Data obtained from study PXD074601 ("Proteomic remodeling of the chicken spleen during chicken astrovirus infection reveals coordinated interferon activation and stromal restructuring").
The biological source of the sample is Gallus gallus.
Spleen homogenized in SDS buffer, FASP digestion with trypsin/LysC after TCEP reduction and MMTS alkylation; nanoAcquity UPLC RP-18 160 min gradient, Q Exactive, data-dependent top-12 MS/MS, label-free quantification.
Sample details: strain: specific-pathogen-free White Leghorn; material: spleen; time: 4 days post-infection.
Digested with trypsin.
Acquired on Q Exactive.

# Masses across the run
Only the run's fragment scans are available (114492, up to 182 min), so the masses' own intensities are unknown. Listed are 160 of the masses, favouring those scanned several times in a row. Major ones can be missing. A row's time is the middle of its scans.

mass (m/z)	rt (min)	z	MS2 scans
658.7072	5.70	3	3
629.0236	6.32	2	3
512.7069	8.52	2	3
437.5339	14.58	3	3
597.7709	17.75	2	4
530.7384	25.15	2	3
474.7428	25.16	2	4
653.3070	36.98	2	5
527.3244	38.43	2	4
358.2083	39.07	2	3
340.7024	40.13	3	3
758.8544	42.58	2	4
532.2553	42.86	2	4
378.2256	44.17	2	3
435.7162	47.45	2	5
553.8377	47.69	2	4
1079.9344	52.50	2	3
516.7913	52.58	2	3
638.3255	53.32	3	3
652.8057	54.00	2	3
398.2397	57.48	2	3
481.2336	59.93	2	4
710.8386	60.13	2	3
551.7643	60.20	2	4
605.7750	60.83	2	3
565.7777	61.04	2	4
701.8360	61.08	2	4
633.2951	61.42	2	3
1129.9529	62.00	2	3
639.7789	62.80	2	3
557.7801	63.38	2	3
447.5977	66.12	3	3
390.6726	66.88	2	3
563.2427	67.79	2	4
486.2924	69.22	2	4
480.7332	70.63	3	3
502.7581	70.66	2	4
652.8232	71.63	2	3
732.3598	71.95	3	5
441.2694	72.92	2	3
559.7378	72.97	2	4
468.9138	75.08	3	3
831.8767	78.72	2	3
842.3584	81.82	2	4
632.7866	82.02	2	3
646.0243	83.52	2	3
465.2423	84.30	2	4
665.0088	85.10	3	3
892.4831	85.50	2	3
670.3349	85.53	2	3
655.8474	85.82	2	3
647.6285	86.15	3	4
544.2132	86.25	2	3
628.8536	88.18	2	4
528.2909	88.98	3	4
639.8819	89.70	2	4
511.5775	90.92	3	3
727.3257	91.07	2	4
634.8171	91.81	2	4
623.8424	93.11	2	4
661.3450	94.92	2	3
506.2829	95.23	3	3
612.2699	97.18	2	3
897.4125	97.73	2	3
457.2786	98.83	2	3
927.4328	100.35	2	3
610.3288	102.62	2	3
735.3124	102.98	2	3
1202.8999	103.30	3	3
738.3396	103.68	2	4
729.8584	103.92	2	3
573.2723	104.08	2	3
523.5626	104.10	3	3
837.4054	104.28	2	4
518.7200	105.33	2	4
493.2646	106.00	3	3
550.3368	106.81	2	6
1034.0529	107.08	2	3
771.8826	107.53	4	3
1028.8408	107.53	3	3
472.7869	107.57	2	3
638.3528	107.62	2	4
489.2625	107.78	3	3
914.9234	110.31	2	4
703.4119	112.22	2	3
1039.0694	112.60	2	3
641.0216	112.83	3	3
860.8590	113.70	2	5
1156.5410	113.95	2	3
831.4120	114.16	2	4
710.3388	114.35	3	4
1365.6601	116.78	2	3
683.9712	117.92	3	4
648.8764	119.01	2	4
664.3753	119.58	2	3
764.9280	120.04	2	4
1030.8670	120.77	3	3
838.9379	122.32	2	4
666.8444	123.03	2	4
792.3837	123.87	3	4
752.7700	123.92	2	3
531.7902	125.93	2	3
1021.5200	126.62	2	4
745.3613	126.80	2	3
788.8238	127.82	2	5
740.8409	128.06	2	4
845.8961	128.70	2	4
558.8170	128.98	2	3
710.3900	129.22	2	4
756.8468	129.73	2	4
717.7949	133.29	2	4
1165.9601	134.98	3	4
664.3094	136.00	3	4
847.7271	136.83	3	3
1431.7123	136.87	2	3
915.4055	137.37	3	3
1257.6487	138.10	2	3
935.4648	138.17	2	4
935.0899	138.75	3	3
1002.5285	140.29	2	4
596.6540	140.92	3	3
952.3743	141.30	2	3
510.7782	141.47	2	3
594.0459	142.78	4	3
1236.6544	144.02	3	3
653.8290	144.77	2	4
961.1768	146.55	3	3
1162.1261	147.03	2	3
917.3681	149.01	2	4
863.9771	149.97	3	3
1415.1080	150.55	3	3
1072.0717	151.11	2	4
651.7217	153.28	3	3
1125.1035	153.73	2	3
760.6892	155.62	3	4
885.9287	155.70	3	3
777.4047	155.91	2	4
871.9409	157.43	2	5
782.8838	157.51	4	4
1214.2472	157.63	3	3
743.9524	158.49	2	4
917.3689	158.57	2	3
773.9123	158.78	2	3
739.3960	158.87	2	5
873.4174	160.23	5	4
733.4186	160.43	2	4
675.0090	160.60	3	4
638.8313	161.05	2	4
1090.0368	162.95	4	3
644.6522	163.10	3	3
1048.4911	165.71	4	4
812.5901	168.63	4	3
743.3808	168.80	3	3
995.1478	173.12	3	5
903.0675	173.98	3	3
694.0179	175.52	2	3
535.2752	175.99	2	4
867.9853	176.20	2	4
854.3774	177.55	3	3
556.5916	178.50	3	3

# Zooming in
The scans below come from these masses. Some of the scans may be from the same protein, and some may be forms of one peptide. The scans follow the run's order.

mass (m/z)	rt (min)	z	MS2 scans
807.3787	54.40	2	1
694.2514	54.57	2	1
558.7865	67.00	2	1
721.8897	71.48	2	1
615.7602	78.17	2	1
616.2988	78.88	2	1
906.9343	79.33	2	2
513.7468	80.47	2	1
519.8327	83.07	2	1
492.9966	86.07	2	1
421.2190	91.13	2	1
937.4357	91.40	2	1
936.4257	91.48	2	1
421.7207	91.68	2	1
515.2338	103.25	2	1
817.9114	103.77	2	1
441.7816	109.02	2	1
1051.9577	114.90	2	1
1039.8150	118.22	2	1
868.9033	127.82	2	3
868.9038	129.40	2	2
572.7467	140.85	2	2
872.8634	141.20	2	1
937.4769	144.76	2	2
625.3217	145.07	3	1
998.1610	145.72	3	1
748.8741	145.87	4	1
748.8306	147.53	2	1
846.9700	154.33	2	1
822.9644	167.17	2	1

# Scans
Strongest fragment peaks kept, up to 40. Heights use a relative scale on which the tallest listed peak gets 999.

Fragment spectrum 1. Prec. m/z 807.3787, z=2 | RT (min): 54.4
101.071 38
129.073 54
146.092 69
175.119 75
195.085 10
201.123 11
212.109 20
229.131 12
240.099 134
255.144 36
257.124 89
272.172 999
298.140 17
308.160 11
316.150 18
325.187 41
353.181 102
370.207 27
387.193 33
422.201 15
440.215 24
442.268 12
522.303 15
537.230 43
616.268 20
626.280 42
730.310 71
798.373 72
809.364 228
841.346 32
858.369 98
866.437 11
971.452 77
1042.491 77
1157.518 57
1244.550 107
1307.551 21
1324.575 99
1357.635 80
Top hit: QQLSDALQNNDDPR [0.99]
From: NK-lysin (Q2I811)
Fragment matches:
y1 175.119
y2 272.172
y5 616.268
y6 730.310
y7 858.369
y8 971.452
y9 1042.491
y10 1157.518
y11 1244.550
y12 1357.635
b2 257.124
b3 370.207
y2-NH3 255.144
y7-NH3 841.346
b2-NH3 240.099
b3-NH3 353.181
b4-NH3 440.215
b6-NH3 626.280
b8-H2O 866.437
b12-H2O 1324.575
a1 101.071
a2 229.131
precursor-H2O²⁺ 798.373
int. LS 201.123
int. LSD-H2O 298.140
int. LSD 316.150

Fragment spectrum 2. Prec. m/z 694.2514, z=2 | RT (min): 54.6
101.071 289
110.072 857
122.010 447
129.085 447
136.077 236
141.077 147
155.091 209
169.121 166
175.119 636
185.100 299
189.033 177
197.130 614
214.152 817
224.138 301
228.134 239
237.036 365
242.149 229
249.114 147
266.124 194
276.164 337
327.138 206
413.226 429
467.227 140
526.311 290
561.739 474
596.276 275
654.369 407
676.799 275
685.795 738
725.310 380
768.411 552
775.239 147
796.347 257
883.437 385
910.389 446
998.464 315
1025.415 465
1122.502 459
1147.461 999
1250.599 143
Top hit: DC[Methylthio]PDNAEEYER isolated at M+1 [0.99]
From: Cytoplasmic FMR1-interacting protein (CYFIP1, E1BW56)
Fragment matches:
y1 175.119
y3 467.227
y5 725.310
y6 796.347
y7 910.389
y8 1025.415
y9²⁺ 561.739
a2 237.036
Y immonium 136.077

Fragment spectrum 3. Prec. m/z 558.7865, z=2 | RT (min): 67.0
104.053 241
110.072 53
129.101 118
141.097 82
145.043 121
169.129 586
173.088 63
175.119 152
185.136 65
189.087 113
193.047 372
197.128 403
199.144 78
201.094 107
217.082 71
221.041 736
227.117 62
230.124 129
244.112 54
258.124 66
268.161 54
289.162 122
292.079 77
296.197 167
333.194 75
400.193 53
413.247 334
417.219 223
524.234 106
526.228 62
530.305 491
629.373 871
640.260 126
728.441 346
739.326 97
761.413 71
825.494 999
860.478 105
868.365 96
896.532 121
Top hit: C[Methylthio]AAPVVLQGGR [0.99]
From: Cathelicidin-1 (CATHL1, Q6QLQ5) (or a close relative)
Fragment matches:
y1 175.119
y3 289.162
y4 417.219
y5 530.305
y6 629.373
y7 728.441
y8 825.494
y8²⁺ 413.247
y9 896.532
b2 221.041
b3 292.079
y4-NH3 400.193
a2 193.047
int. PV 197.128
int. VV 199.144
int. PVV 296.197

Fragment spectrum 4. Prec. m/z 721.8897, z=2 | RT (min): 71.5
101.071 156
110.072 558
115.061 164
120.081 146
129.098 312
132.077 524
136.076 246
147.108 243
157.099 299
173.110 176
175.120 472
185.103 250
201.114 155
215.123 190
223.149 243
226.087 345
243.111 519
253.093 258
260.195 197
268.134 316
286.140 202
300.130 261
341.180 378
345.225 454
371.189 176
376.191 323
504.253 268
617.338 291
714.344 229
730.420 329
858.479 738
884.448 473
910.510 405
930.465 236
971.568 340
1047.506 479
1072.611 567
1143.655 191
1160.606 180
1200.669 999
Top hit: NQGATIQLLQSNR [0.99]
From: Cytoplasmic FMR1-interacting protein (CYFIP1, E1BW56)
Fragment matches:
y1 175.120
y3 376.191
y4 504.253
y5 617.338
y6 730.420
y7 858.479
y8 971.568
y9 1072.611
y10 1143.655
y11 1200.669
b2 243.111
b3 300.130
Q immonium 101.071

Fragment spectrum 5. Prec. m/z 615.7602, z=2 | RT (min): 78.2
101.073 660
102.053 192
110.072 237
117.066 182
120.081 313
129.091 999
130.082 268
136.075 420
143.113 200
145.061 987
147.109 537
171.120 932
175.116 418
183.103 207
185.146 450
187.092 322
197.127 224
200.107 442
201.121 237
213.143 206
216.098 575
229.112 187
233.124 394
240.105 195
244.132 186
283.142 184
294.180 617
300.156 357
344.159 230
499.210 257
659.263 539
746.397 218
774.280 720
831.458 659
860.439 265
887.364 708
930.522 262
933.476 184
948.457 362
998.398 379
Top hit: SGAQLDSC[Methylthio]EFK [0.99]
From: Cathelicidin-1 (CATHL1, Q6QLQ5) (or a close relative)
Fragment matches:
y2 294.180
y6 774.280
y7 887.364
b2 145.061
b3 216.098
b4 344.159
y8-NH3 998.398
y8-H2O²⁺ 499.210
a2 117.066
F immonium 120.081

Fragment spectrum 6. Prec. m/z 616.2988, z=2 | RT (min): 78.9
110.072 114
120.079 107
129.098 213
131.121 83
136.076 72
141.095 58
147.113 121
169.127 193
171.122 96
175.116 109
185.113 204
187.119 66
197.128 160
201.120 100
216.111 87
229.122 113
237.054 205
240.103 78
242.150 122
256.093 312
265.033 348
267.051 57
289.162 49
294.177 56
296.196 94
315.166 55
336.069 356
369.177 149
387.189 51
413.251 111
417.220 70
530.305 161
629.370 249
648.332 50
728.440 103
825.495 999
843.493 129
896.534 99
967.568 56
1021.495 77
Against scan 3, this peptide measures about 115.02 Da heavier. Recurring here: scan 3's y3, y4, y5, y6, y7, y8, y8²⁺ and y9. Moved by the same mass: that scan's b2 to 336.069 (b3 here).
Top hit: DC[Methylthio]AAPVVLQGGR [0.99]
From: Cathelicidin-1 (CATHL1, Q6QLQ5) (or a close relative)
Fragment matches:
y1 175.116
y3 289.162
y4 417.220
y5 530.305
y6 629.370
y7 728.440
y8 825.495
y8²⁺ 413.251
y9 896.534
y10 967.568
b2 265.033
b3 336.069
int. PV 197.128
int. LQ 242.150
int. PVV 296.196

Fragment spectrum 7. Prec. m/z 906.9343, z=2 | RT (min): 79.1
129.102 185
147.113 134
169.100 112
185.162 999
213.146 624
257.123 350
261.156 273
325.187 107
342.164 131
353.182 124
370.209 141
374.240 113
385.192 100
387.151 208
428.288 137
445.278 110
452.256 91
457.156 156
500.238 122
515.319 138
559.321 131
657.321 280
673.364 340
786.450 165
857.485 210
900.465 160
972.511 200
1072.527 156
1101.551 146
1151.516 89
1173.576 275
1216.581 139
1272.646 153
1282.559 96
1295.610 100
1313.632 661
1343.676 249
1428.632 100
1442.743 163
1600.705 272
Top hit: IVGDDPDEDAINNALNK [0.99]
From: NK-lysin (Q2I811)
Fragment matches:
y1 147.113
y2 261.156
y3 374.240
y4 445.278
y5 559.321
y6 673.364
y7 786.450
y8 857.485
y9 972.511
y10 1101.551
y11 1216.581
y12 1313.632
y12²⁺ 657.321
y15 1600.705
b5 500.238
y1-H2O 129.102
int. VGDD 387.151
int. DPDE 457.156

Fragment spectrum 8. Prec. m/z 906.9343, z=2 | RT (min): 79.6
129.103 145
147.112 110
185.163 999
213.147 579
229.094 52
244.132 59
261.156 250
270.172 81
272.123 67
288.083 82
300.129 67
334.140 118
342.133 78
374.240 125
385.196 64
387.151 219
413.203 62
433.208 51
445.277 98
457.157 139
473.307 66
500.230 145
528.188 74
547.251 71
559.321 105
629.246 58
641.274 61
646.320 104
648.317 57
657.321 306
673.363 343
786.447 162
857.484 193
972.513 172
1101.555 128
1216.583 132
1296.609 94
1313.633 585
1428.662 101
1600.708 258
The same precursor as scan 7. The peaks in common include scan 7's y7, y8, y9, y10, y11, y12, y12²⁺ and y15.
Top hit: IVGDDPDEDAINNALNK [0.99]
From: NK-lysin (Q2I811)
Fragment matches:
y1 147.112
y2 261.156
y3 374.240
y4 445.277
y5 559.321
y6 673.363
y7 786.447
y8 857.484
y9 972.513
y10 1101.555
y11 1216.583
y12 1313.633
y12²⁺ 657.321
y13 1428.662
y15 1600.708
y1-H2O 129.103
y2-NH3 244.132
y12-NH3 1296.609
y12-H2O²⁺ 648.317
a2 185.163
int. NN 229.094
int. VGD 272.123
int. GDD 288.083
int. NNA 300.129
int. VGDD 387.151
int. DPDE 457.157
int. PDEDAI 641.274

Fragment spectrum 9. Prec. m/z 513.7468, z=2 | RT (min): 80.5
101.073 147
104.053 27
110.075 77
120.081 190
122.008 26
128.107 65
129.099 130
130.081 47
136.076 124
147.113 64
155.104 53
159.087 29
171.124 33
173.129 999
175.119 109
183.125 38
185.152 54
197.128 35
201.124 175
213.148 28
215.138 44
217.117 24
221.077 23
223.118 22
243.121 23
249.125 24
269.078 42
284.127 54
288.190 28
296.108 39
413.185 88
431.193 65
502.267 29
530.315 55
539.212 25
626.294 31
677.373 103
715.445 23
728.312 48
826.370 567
Top hit: TVC[Methylthio]FQNLR [0.95]
From: Cytoplasmic FMR1-interacting protein (CYFIP1, E1BW56)
Fragment matches:
y1 175.119
y5 677.373
y6 826.370
b2 201.124
a2 173.129
F immonium 120.081

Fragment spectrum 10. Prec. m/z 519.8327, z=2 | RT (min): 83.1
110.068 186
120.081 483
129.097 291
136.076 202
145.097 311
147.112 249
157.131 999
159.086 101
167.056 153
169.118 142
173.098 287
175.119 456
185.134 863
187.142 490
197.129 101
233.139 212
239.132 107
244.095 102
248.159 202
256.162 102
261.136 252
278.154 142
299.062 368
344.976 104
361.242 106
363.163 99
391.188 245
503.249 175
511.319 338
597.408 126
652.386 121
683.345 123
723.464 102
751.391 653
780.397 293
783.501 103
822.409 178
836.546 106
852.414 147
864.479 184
Top hit: RVWPLVIR [0.90]
From: Cathelicidin-1 (CATHL1, Q6QLQ5)
Fragment matches:
y1 175.119
y5 597.408
y6 783.501
b5 652.386
precursor-NH3²⁺ 511.319

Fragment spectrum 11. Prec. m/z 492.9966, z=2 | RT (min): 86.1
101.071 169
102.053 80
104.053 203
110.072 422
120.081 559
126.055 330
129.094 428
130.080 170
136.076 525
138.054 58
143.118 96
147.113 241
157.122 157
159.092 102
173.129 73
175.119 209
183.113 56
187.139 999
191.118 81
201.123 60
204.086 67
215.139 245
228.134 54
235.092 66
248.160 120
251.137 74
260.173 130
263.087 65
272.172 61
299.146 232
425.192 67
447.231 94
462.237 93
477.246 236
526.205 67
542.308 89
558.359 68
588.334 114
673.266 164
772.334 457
Top hit: no peptide assigned

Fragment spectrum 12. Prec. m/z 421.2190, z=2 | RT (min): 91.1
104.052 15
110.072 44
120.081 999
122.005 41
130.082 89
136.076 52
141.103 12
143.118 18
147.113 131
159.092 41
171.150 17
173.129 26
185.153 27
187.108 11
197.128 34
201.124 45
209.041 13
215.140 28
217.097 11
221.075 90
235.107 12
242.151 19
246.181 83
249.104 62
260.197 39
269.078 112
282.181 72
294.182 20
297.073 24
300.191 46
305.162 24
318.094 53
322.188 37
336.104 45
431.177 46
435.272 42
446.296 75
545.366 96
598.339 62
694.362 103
Top hit: FC[Methylthio]VSLVK [0.99]
From: NK-lysin (Q2I811)
Fragment matches:
y1 147.113
y2 246.181
y4 446.296
y5 545.366
y6 694.362
b2 297.073
y4-NH3²⁺ 215.140
a2 269.078
int. SL-CO 173.129
int. VS 187.108
int. SL 201.124
int. VSL-H2O 282.181
int. VSL 300.191
int. C[Methylthio]VS-H2O 318.094
int. C[Methylthio]VS 336.104
F immonium 120.081

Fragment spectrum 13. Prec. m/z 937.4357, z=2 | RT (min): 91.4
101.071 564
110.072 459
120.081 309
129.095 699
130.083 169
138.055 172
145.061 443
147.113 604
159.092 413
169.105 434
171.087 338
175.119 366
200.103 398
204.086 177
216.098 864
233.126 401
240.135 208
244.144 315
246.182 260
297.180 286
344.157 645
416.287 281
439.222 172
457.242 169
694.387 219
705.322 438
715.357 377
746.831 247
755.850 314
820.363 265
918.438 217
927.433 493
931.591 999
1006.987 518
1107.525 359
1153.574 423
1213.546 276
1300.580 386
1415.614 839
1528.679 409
Top hit: SGAQLDSC[Methylthio]EFKEDGLVK isolated at M+2 [0.99]
From: Cathelicidin-1 (CATHL1, Q6QLQ5) (or a close relative)
Fragment matches:
y1 147.113
y2 246.182
y4 416.287
y10 1213.546
y11 1300.580
y12 1415.614
b2 145.061
b3 216.098
b4 344.157
b5 457.242
y13-H2O²⁺ 755.850
y14-NH3²⁺ 820.363
precursor-H2O²⁺ 927.433
int. AQ 200.103
Q immonium 101.071
F immonium 120.081

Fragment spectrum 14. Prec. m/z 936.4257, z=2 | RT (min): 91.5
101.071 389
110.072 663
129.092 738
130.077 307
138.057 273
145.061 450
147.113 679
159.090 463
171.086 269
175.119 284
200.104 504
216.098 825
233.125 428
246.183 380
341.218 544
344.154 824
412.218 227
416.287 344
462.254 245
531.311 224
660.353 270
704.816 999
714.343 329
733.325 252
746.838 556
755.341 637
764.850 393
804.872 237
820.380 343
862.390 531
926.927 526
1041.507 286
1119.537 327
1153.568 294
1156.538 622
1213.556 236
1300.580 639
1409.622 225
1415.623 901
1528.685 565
Compared with scan 5, this peptide measures about 641.33 Da heavier. Shared peaks include that scan's b2, b3 and b4. Shifted by that mass: scan 5's y6 to 1415.623 (y12 here), y7 to 1528.685 (y13 here).
Top hit: SGAQLDSC[Methylthio]EFKEDGLVK [0.99]
From: Cathelicidin-1 (CATHL1, Q6QLQ5) (or a close relative)
Fragment matches:
y1 147.113
y2 246.183
y4 416.287
y5 531.311
y6 660.353
y10 1213.556
y11 1300.580
y12 1415.623
y13 1528.685
y13²⁺ 764.850
b2 145.061
b3 216.098
b4 344.154
y14-NH3²⁺ 820.380
Q immonium 101.071

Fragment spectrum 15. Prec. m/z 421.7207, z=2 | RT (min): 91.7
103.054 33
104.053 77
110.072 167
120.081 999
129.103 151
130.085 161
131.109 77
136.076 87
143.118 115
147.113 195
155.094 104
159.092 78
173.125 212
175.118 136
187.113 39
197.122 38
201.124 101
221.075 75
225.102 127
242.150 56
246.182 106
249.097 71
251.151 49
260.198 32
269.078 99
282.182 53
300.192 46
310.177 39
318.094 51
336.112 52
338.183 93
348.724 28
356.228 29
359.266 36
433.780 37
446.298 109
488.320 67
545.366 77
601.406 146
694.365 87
Top hit: FC[Methylthio]VSLVK isolated at M+1 [0.99]
From: NK-lysin (Q2I811)
Fragment matches:
y1 147.113
y2 246.182
y3 359.266
y4 446.298
y5 545.366
y6 694.365
y1-H2O 129.103
y1-NH3 130.085
a2 269.078
int. SL 201.124
int. VSL-H2O 282.182
int. VSL 300.192
F immonium 120.081

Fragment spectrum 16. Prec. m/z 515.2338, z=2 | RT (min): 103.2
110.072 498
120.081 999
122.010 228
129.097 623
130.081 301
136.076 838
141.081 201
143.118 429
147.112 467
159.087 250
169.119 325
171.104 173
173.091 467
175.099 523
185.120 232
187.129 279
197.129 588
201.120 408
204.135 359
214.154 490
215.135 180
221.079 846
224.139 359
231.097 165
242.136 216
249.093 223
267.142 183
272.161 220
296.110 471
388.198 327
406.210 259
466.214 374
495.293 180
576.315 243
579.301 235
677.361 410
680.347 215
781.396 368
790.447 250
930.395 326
Top hit: VC[Methylthio]TTLGLC[Methylthio]K [0.99]
From: NK-lysin (Q2I811)
Fragment matches:
y1 147.112
y2 296.110
y4 466.214
y5 579.301
y6 680.347
y7 781.396
y8 930.395
a2 221.079
int. TLG 272.161

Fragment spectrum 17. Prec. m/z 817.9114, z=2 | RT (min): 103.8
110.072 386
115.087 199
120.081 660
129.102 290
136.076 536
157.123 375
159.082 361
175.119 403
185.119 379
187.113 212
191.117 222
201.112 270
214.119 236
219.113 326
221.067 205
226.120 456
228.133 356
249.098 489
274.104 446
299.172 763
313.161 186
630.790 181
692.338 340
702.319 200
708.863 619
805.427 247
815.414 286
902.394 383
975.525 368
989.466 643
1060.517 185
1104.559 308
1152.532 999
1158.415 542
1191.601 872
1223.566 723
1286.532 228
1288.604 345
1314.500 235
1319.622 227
Top hit: ALNLAYSSIYSNYR [0.99]
From: Cytoplasmic FMR1-interacting protein (CYFIP1, E1BW56)
Fragment matches:
y1 175.119
y5 702.319
y6 815.414
y8 989.466
y9 1152.532
y10 1223.566
b3 299.172
y11-NH3 1319.622
Y immonium 136.076

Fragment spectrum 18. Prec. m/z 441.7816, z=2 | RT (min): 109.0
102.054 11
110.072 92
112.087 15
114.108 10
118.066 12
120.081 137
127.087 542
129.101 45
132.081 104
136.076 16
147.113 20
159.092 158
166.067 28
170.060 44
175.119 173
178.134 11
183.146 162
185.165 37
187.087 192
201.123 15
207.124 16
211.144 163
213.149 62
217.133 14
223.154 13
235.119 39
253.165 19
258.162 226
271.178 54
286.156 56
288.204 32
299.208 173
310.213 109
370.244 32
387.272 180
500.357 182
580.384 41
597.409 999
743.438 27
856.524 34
Top hit: VWPLVIR [0.99]
From: Cathelicidin-1 (CATHL1, Q6QLQ5)
Fragment matches:
y1 175.119
y2 288.204
y3 387.272
y4 500.357
y5 597.409
y5²⁺ 299.208
b2 286.156
y2-NH3 271.178
y3-NH3 370.244
y5-NH3 580.384
a2 258.162
int. PL 211.144
int. PLV 310.213
R-NH3 immonium 112.087
W immonium 159.092

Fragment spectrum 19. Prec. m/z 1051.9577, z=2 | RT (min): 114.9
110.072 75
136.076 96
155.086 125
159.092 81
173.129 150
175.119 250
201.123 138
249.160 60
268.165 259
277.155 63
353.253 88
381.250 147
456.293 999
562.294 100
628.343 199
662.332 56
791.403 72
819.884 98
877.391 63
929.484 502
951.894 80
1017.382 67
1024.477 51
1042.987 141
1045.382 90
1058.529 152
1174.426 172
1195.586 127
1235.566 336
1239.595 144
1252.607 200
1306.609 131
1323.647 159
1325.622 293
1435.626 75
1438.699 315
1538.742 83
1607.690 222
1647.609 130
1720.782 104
Top hit: TVC[Methylthio]DWEAGHEPFNDPALR [0.99]
From: Cytoplasmic FMR1-interacting protein (CYFIP1, E1BW56)
Fragment matches:
y1 175.119
y4 456.293
y8 929.484
y9 1058.529
y10 1195.586
y11 1252.607
y12 1323.647
y12²⁺ 662.332
y14²⁺ 819.884
y15²⁺ 877.391
y16²⁺ 951.894
b2 201.123
b9 1045.382
b10 1174.426
b14 1647.609
y11-NH3 1235.566
y12-NH3 1306.609
a2 173.129
H immonium 110.072
W immonium 159.092
Likely also present: PGLLLGDEAPNFEADTTQGR (2+, m/z 1051.01): b3 268.165, b4 381.250, y5 562.294, y15 1607.690, y16 1720.782

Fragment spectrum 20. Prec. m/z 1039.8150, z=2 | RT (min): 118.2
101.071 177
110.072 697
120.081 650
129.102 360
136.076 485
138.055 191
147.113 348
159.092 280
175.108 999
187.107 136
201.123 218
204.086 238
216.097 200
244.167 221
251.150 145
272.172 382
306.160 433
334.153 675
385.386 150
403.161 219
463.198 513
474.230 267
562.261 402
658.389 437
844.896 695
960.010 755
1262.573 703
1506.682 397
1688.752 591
Top hit: unknown

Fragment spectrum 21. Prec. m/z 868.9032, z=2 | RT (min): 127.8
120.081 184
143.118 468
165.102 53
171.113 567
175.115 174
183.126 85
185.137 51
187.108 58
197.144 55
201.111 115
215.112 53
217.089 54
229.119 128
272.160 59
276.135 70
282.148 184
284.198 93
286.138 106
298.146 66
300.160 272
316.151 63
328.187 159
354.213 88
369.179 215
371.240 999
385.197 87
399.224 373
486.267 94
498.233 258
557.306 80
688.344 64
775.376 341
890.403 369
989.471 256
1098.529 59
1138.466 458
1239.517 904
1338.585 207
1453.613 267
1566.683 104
Top hit: AVLDVTC[Methylthio]VDSMADPVR [0.99]
From: Cathelicidin-1 (CATHL1, Q6QLQ5) (or a close relative)
Fragment matches:
y3 371.240
y4 486.267
y5 557.306
y6 688.344
y7 775.376
y8 890.403
y9 989.471
y10 1138.466
y11 1239.517
y12 1338.585
y13 1453.613
y14 1566.683
b2 171.113
b3 284.198
b4 399.224
y3-NH3 354.213
a2 143.118
int. LD 229.119
int. DVT 316.151
int. VLD 328.187

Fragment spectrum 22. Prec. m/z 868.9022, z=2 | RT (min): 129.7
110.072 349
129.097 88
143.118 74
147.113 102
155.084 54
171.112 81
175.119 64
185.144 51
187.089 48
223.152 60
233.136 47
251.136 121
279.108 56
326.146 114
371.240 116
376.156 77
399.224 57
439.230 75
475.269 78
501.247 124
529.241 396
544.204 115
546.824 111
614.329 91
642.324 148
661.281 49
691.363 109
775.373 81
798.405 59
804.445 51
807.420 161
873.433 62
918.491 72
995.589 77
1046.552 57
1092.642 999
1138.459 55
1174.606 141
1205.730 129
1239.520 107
Same precursor as scan 21, but 2 min later. Shared peaks include that scan's b2, b4, y3, y7, y10 and y11.
Top hit: AVLDVTC[Methylthio]VDSMADPVR [0.90]
From: Cathelicidin-1 (CATHL1, Q6QLQ5) (or a close relative)
Fragment matches:
y1 175.119
y3 371.240
y7 775.373
y10 1138.459
y11 1239.520
b2 171.112
b4 399.224
y12-NH3²⁺ 661.281
a2 143.118
Likely also present: DYLHLPPEIVPATLR (2+, m/z 867.48): b4 529.241, b5 642.324, y9 995.589, y10 1092.642, y11 1205.730

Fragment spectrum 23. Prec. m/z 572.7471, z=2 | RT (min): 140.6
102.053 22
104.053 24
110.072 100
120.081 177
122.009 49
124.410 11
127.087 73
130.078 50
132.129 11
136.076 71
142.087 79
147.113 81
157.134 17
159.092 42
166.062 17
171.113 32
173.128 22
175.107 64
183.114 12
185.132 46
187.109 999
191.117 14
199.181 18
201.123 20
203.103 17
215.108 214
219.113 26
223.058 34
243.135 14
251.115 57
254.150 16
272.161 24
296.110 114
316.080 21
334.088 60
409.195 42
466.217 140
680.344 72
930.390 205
Relative to scan 16, the neutral mass is about 115.03 Da heavier. Shared peaks include that scan's y1, y2, y4, y6 and y8.
Top hit: DVC[Methylthio]TTLGLC[Methylthio]K [0.99]
From: NK-lysin (Q2I811)
Fragment matches:
y1 147.113
y2 296.110
y3 409.195
y4 466.217
y6 680.344
y8 930.390
a2 187.109
int. LG 171.113
int. TT-CO 175.107
int. TT 203.103
int. TLG-H2O 254.150
int. TLG 272.161

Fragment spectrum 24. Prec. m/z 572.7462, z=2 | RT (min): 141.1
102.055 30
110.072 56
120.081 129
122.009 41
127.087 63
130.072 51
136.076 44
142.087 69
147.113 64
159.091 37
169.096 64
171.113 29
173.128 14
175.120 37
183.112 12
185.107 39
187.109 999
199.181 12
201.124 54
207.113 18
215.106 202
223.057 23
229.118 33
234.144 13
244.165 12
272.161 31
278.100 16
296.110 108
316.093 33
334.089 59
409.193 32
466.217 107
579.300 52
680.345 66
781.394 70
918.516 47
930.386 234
The same precursor as scan 23. Shared peaks include that scan's y1, y2, y3, y4, y6 and y8.
Top hit: DVC[Methylthio]TTLGLC[Methylthio]K [0.99]
From: NK-lysin (Q2I811)
Fragment matches:
y1 147.113
y2 296.110
y3 409.193
y4 466.217
y5 579.300
y6 680.345
y7 781.394
y8 930.386
b2 215.106
y2-H2O 278.100
a2 187.109
int. LG 171.113
int. TLG 272.161

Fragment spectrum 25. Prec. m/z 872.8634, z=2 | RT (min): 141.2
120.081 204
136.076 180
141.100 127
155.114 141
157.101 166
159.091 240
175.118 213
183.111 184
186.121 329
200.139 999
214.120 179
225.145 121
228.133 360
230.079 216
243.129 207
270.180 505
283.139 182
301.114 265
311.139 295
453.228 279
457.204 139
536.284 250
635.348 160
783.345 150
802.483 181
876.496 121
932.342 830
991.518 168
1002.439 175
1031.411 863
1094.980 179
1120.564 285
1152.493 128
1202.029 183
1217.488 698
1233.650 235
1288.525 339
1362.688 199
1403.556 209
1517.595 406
Top hit: NINDAWVC[Methylthio]TNDMFR [0.99]
From: Nuclear transport factor 2 (NUTF2, F1NLL4)
Fragment matches:
y1 175.118
y3 453.228
y6 783.345
y7 932.342
y8 1031.411
y9 1217.488
y10 1288.525
y11 1403.556
y12 1517.595
b2 228.133
b4 457.204
a2 200.139
int. NDA 301.114
F immonium 120.081
W immonium 159.091
Likely also present: GVLLEIEDLQVNQFK (2+, m/z 872.98): b3 270.180, y4 536.284, y5 635.348, y7 876.496, y8 991.518, y9 1120.564, y10 1233.650, y11 1362.688

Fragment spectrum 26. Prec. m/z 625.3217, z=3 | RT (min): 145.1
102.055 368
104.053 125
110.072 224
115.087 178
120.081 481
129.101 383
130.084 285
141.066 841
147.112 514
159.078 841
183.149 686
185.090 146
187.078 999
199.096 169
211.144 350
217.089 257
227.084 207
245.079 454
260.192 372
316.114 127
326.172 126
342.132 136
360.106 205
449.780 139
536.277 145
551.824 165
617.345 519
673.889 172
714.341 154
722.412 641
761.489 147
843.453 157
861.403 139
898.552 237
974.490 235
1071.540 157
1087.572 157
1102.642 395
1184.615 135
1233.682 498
Top hit: ADEDPIMGFHQIFLLK [0.99]
From: Nuclear transport factor 2 (NUTF2, F1NLL4)
Fragment matches:
y1 147.112
y6 761.489
y7 898.552
y7²⁺ 449.780
y9 1102.642
y9²⁺ 551.824
y10 1233.682
y10²⁺ 617.345
y11²⁺ 673.889
y12²⁺ 722.412
b3 316.114
y1-H2O 129.101
y1-NH3 130.084
a2 159.078
int. PI-CO 183.149
int. PI 211.144
int. DE 245.079
int. DPI 326.172
int. EDP 342.132
int. DED 360.106
E immonium 102.055
M immonium 104.053
H immonium 110.072
F immonium 120.081

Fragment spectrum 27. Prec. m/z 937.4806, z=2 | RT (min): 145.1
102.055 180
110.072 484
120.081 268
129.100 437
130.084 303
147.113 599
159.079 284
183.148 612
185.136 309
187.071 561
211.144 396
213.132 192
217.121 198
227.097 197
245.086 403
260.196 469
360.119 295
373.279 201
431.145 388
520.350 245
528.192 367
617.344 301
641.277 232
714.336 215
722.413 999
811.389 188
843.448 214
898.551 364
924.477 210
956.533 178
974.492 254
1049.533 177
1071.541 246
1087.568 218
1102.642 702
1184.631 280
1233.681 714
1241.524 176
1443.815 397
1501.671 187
The same neutral mass as scan 26, in a different charge state and at about the same time. Shared peaks include scan 26's y1, y7, y9, y10, y10²⁺ and y12²⁺.
Top hit: ADEDPIMGFHQIFLLK [0.99]
From: Nuclear transport factor 2 (NUTF2, F1NLL4)
Fragment matches:
y1 147.113
y2 260.196
y3 373.279
y4 520.350
y7 898.551
y9 1102.642
y10 1233.681
y10²⁺ 617.344
y12 1443.815
y12²⁺ 722.413
b2 187.071
b4 431.145
b5 528.192
b6 641.277
b11 1241.524
b13 1501.671
y1-NH3 130.084
a2 159.079
int. PI-CO 183.148
int. PI 211.144
E immonium 102.055
H immonium 110.072
F immonium 120.081

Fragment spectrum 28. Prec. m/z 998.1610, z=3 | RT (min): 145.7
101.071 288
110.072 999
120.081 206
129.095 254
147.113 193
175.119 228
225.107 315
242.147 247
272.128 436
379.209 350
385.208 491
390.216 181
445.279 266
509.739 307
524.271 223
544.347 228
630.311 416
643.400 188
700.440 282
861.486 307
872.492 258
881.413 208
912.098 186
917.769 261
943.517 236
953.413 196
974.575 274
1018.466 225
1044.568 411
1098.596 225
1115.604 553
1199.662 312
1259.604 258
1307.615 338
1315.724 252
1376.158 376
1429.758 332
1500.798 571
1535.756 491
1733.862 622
Top hit: IQHSITAQDHQPTPDSC[Methylthio]ILSMVVGQLK [0.90]
From: Nuclear transport factor 2 (NUTF2, F1NLL4)
Fragment matches:
y1 147.113
y4 445.279
y5 544.347
y8 861.486
y9 974.575
y14 1535.756
y16 1733.862
y24²⁺ 1307.615
y25²⁺ 1376.158
b2 242.147
b3 379.209
b11 1259.604
b11²⁺ 630.311
b17²⁺ 953.413
b4-NH3²⁺ 225.107
Q immonium 101.071
H immonium 110.072

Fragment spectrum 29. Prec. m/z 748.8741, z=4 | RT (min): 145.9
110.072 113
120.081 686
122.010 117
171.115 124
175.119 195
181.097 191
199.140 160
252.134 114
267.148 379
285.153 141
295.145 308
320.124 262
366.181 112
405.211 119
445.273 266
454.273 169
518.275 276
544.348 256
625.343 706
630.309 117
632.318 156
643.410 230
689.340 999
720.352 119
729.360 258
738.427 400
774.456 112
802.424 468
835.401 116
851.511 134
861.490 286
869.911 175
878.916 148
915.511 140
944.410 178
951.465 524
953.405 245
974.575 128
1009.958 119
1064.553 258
Same neutral mass as scan 28, in a different charge state and at about the same time. The peaks in common include that scan's b11²⁺, b17²⁺, y4, y5, y8 and y9.
Top hit: IQHSITAQDHQPTPDSC[Methylthio]ILSMVVGQLK [0.90]
From: Nuclear transport factor 2 (NUTF2, F1NLL4)
Fragment matches:
y4 445.273
y5 544.348
y6 643.410
y7 774.456
y8 861.490
y9 974.575
b11²⁺ 630.309
b13²⁺ 729.360
b15²⁺ 835.401
b16²⁺ 878.916
b17²⁺ 953.405
b18²⁺ 1009.958
b13-H2O²⁺ 720.352
b16-H2O²⁺ 869.911
b17-H2O²⁺ 944.410
int. VGQ 285.153
H immonium 110.072

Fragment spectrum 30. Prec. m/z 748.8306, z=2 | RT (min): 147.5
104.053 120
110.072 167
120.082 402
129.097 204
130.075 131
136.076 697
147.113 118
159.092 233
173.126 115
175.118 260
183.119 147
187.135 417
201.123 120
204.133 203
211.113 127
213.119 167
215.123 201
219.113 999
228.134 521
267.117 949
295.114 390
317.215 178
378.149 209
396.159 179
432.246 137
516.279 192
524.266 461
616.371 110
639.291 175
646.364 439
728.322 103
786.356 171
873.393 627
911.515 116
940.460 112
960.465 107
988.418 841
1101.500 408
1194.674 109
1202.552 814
Top hit: YMTLDSFDAMFR [0.99]
From: Cytoplasmic FMR1-interacting protein (CYFIP1, E1BW56)
Fragment matches:
y1 175.118
y4 524.266
y5 639.291
y6 786.356
y7 873.393
y8 988.418
y9 1101.500
y10 1202.552
b2 295.114
b3 396.159
b3-H2O 378.149
a2 267.117
M immonium 104.053
F immonium 120.082
Y immonium 136.076

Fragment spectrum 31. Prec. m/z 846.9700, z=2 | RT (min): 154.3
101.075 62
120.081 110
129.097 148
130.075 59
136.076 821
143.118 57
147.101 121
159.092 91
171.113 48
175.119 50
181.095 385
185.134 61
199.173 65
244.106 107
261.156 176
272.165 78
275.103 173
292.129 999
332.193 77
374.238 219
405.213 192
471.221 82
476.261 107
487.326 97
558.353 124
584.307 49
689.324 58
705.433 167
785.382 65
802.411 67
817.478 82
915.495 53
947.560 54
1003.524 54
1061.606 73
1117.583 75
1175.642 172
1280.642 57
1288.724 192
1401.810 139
Top hit: YQILNNEIFAILNK [0.99]
From: a variant or close relative of Cytoplasmic FMR1-interacting protein (CYFIP1, E1BW56)
Fragment matches:
y2 261.156
y3 374.238
y4 487.326
y5 558.353
y6 705.433
y8 947.560
y9 1061.606
y10 1175.642
y11 1288.724
y12 1401.810
b2 292.129
b3 405.213
b2-NH3 275.103
b9-H2O 1117.583
int. LNNE 471.221
F immonium 120.081
Y immonium 136.076

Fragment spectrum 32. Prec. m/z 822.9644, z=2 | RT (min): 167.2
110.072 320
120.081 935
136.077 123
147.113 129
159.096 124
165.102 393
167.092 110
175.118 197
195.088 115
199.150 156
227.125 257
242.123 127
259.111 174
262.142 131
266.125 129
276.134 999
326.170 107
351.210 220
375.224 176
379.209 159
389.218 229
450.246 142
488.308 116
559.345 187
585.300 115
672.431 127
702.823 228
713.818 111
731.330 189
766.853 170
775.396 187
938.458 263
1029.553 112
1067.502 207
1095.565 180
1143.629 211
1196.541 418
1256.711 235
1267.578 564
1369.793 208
Top hit: FQILNDEIIAILDK [0.99]
From: Cytoplasmic FMR1-interacting protein (CYFIP1, E1BW56)
Fragment matches:
y1 147.113
y2 262.142
y3 375.224
y4 488.308
y5 559.345
y6 672.431
y10 1143.629
y11 1256.711
y12 1369.793
b2 276.134
b3 389.218
b2-NH3 259.111
F immonium 120.081
Likely also present: IAGHAEEYGAETLER (2+, m/z 823.39): y1 175.118, b4 379.209, b5 450.246, y7 775.396, y8 938.458, y9 1067.502, y10 1196.541, y11 1267.578

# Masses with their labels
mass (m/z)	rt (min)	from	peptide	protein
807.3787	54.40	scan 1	QQLSDALQNNDDPR	NK-lysin (Q2I811)
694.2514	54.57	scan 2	DC[Methylthio]PDNAEEYER isolated at M+1	CYFIP1
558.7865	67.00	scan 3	C[Methylthio]AAPVVLQGGR	CATHL1 (or a close relative)
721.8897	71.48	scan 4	NQGATIQLLQSNR	CYFIP1
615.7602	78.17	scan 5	SGAQLDSC[Methylthio]EFK	CATHL1 (or a close relative)
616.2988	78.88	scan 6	DC[Methylthio]AAPVVLQGGR	CATHL1 (or a close relative)
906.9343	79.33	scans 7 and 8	IVGDDPDEDAINNALNK	NK-lysin (Q2I811)
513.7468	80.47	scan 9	TVC[Methylthio]FQNLR	CYFIP1
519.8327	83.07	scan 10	RVWPLVIR	CATHL1
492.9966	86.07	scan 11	no label	-
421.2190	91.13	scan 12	FC[Methylthio]VSLVK	NK-lysin (Q2I811)
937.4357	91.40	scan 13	SGAQLDSC[Methylthio]EFKEDGLVK isolated at M+2	CATHL1 (or a close relative)
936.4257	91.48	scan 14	SGAQLDSC[Methylthio]EFKEDGLVK	CATHL1 (or a close relative)
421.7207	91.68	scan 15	FC[Methylthio]VSLVK isolated at M+1	NK-lysin (Q2I811)
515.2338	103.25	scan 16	VC[Methylthio]TTLGLC[Methylthio]K	NK-lysin (Q2I811)
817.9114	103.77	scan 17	ALNLAYSSIYSNYR	CYFIP1
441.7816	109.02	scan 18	VWPLVIR	CATHL1
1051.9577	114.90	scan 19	TVC[Methylthio]DWEAGHEPFNDPALR	CYFIP1
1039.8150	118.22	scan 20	no label	-
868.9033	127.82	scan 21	AVLDVTC[Methylthio]VDSMADPVR	CATHL1 (or a close relative)
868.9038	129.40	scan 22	AVLDVTC[Methylthio]VDSMADPVR	CATHL1 (or a close relative)
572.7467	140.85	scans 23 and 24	DVC[Methylthio]TTLGLC[Methylthio]K	NK-lysin (Q2I811)
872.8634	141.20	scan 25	NINDAWVC[Methylthio]TNDMFR	NUTF2
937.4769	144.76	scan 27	ADEDPIMGFHQIFLLK	NUTF2
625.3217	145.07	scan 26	ADEDPIMGFHQIFLLK	NUTF2
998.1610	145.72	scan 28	IQHSITAQDHQPTPDSC[Methylthio]ILSMVVGQLK	NUTF2
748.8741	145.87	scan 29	IQHSITAQDHQPTPDSC[Methylthio]ILSMVVGQLK	NUTF2
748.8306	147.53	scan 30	YMTLDSFDAMFR	CYFIP1
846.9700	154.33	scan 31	YQILNNEIFAILNK	a variant or close relative of CYFIP1
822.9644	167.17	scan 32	FQILNDEIIAILDK	CYFIP1

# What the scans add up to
- Scans 1, 7, 8, 12, 15, 16, 23 and 24: 5 peptides of NK-lysin (Q2I811). These scans cover residues 68-74, 79-95 and 116-139 of its 140 residues.
- Scans 2, 4, 9, 17, 19, 30, 31 and 32: 8 peptides of Cytoplasmic FMR1-interacting protein (CYFIP1, E1BW56) or of its close relatives.
- Scans 3, 5, 6, 10, 13, 14, 18, 21 and 22: 7 peptides of Cathelicidin-1 (CATHL1, Q6QLQ5). These scans cover residues 79-123 and 126-133 of its 148 residues. 5 of the peptides could also come from a close relative.
- Scans 25, 26, 27, 28 and 29: 3 peptides of Nuclear transport factor 2 (NUTF2, F1NLL4). These scans cover residues 64-120 of its 127 residues.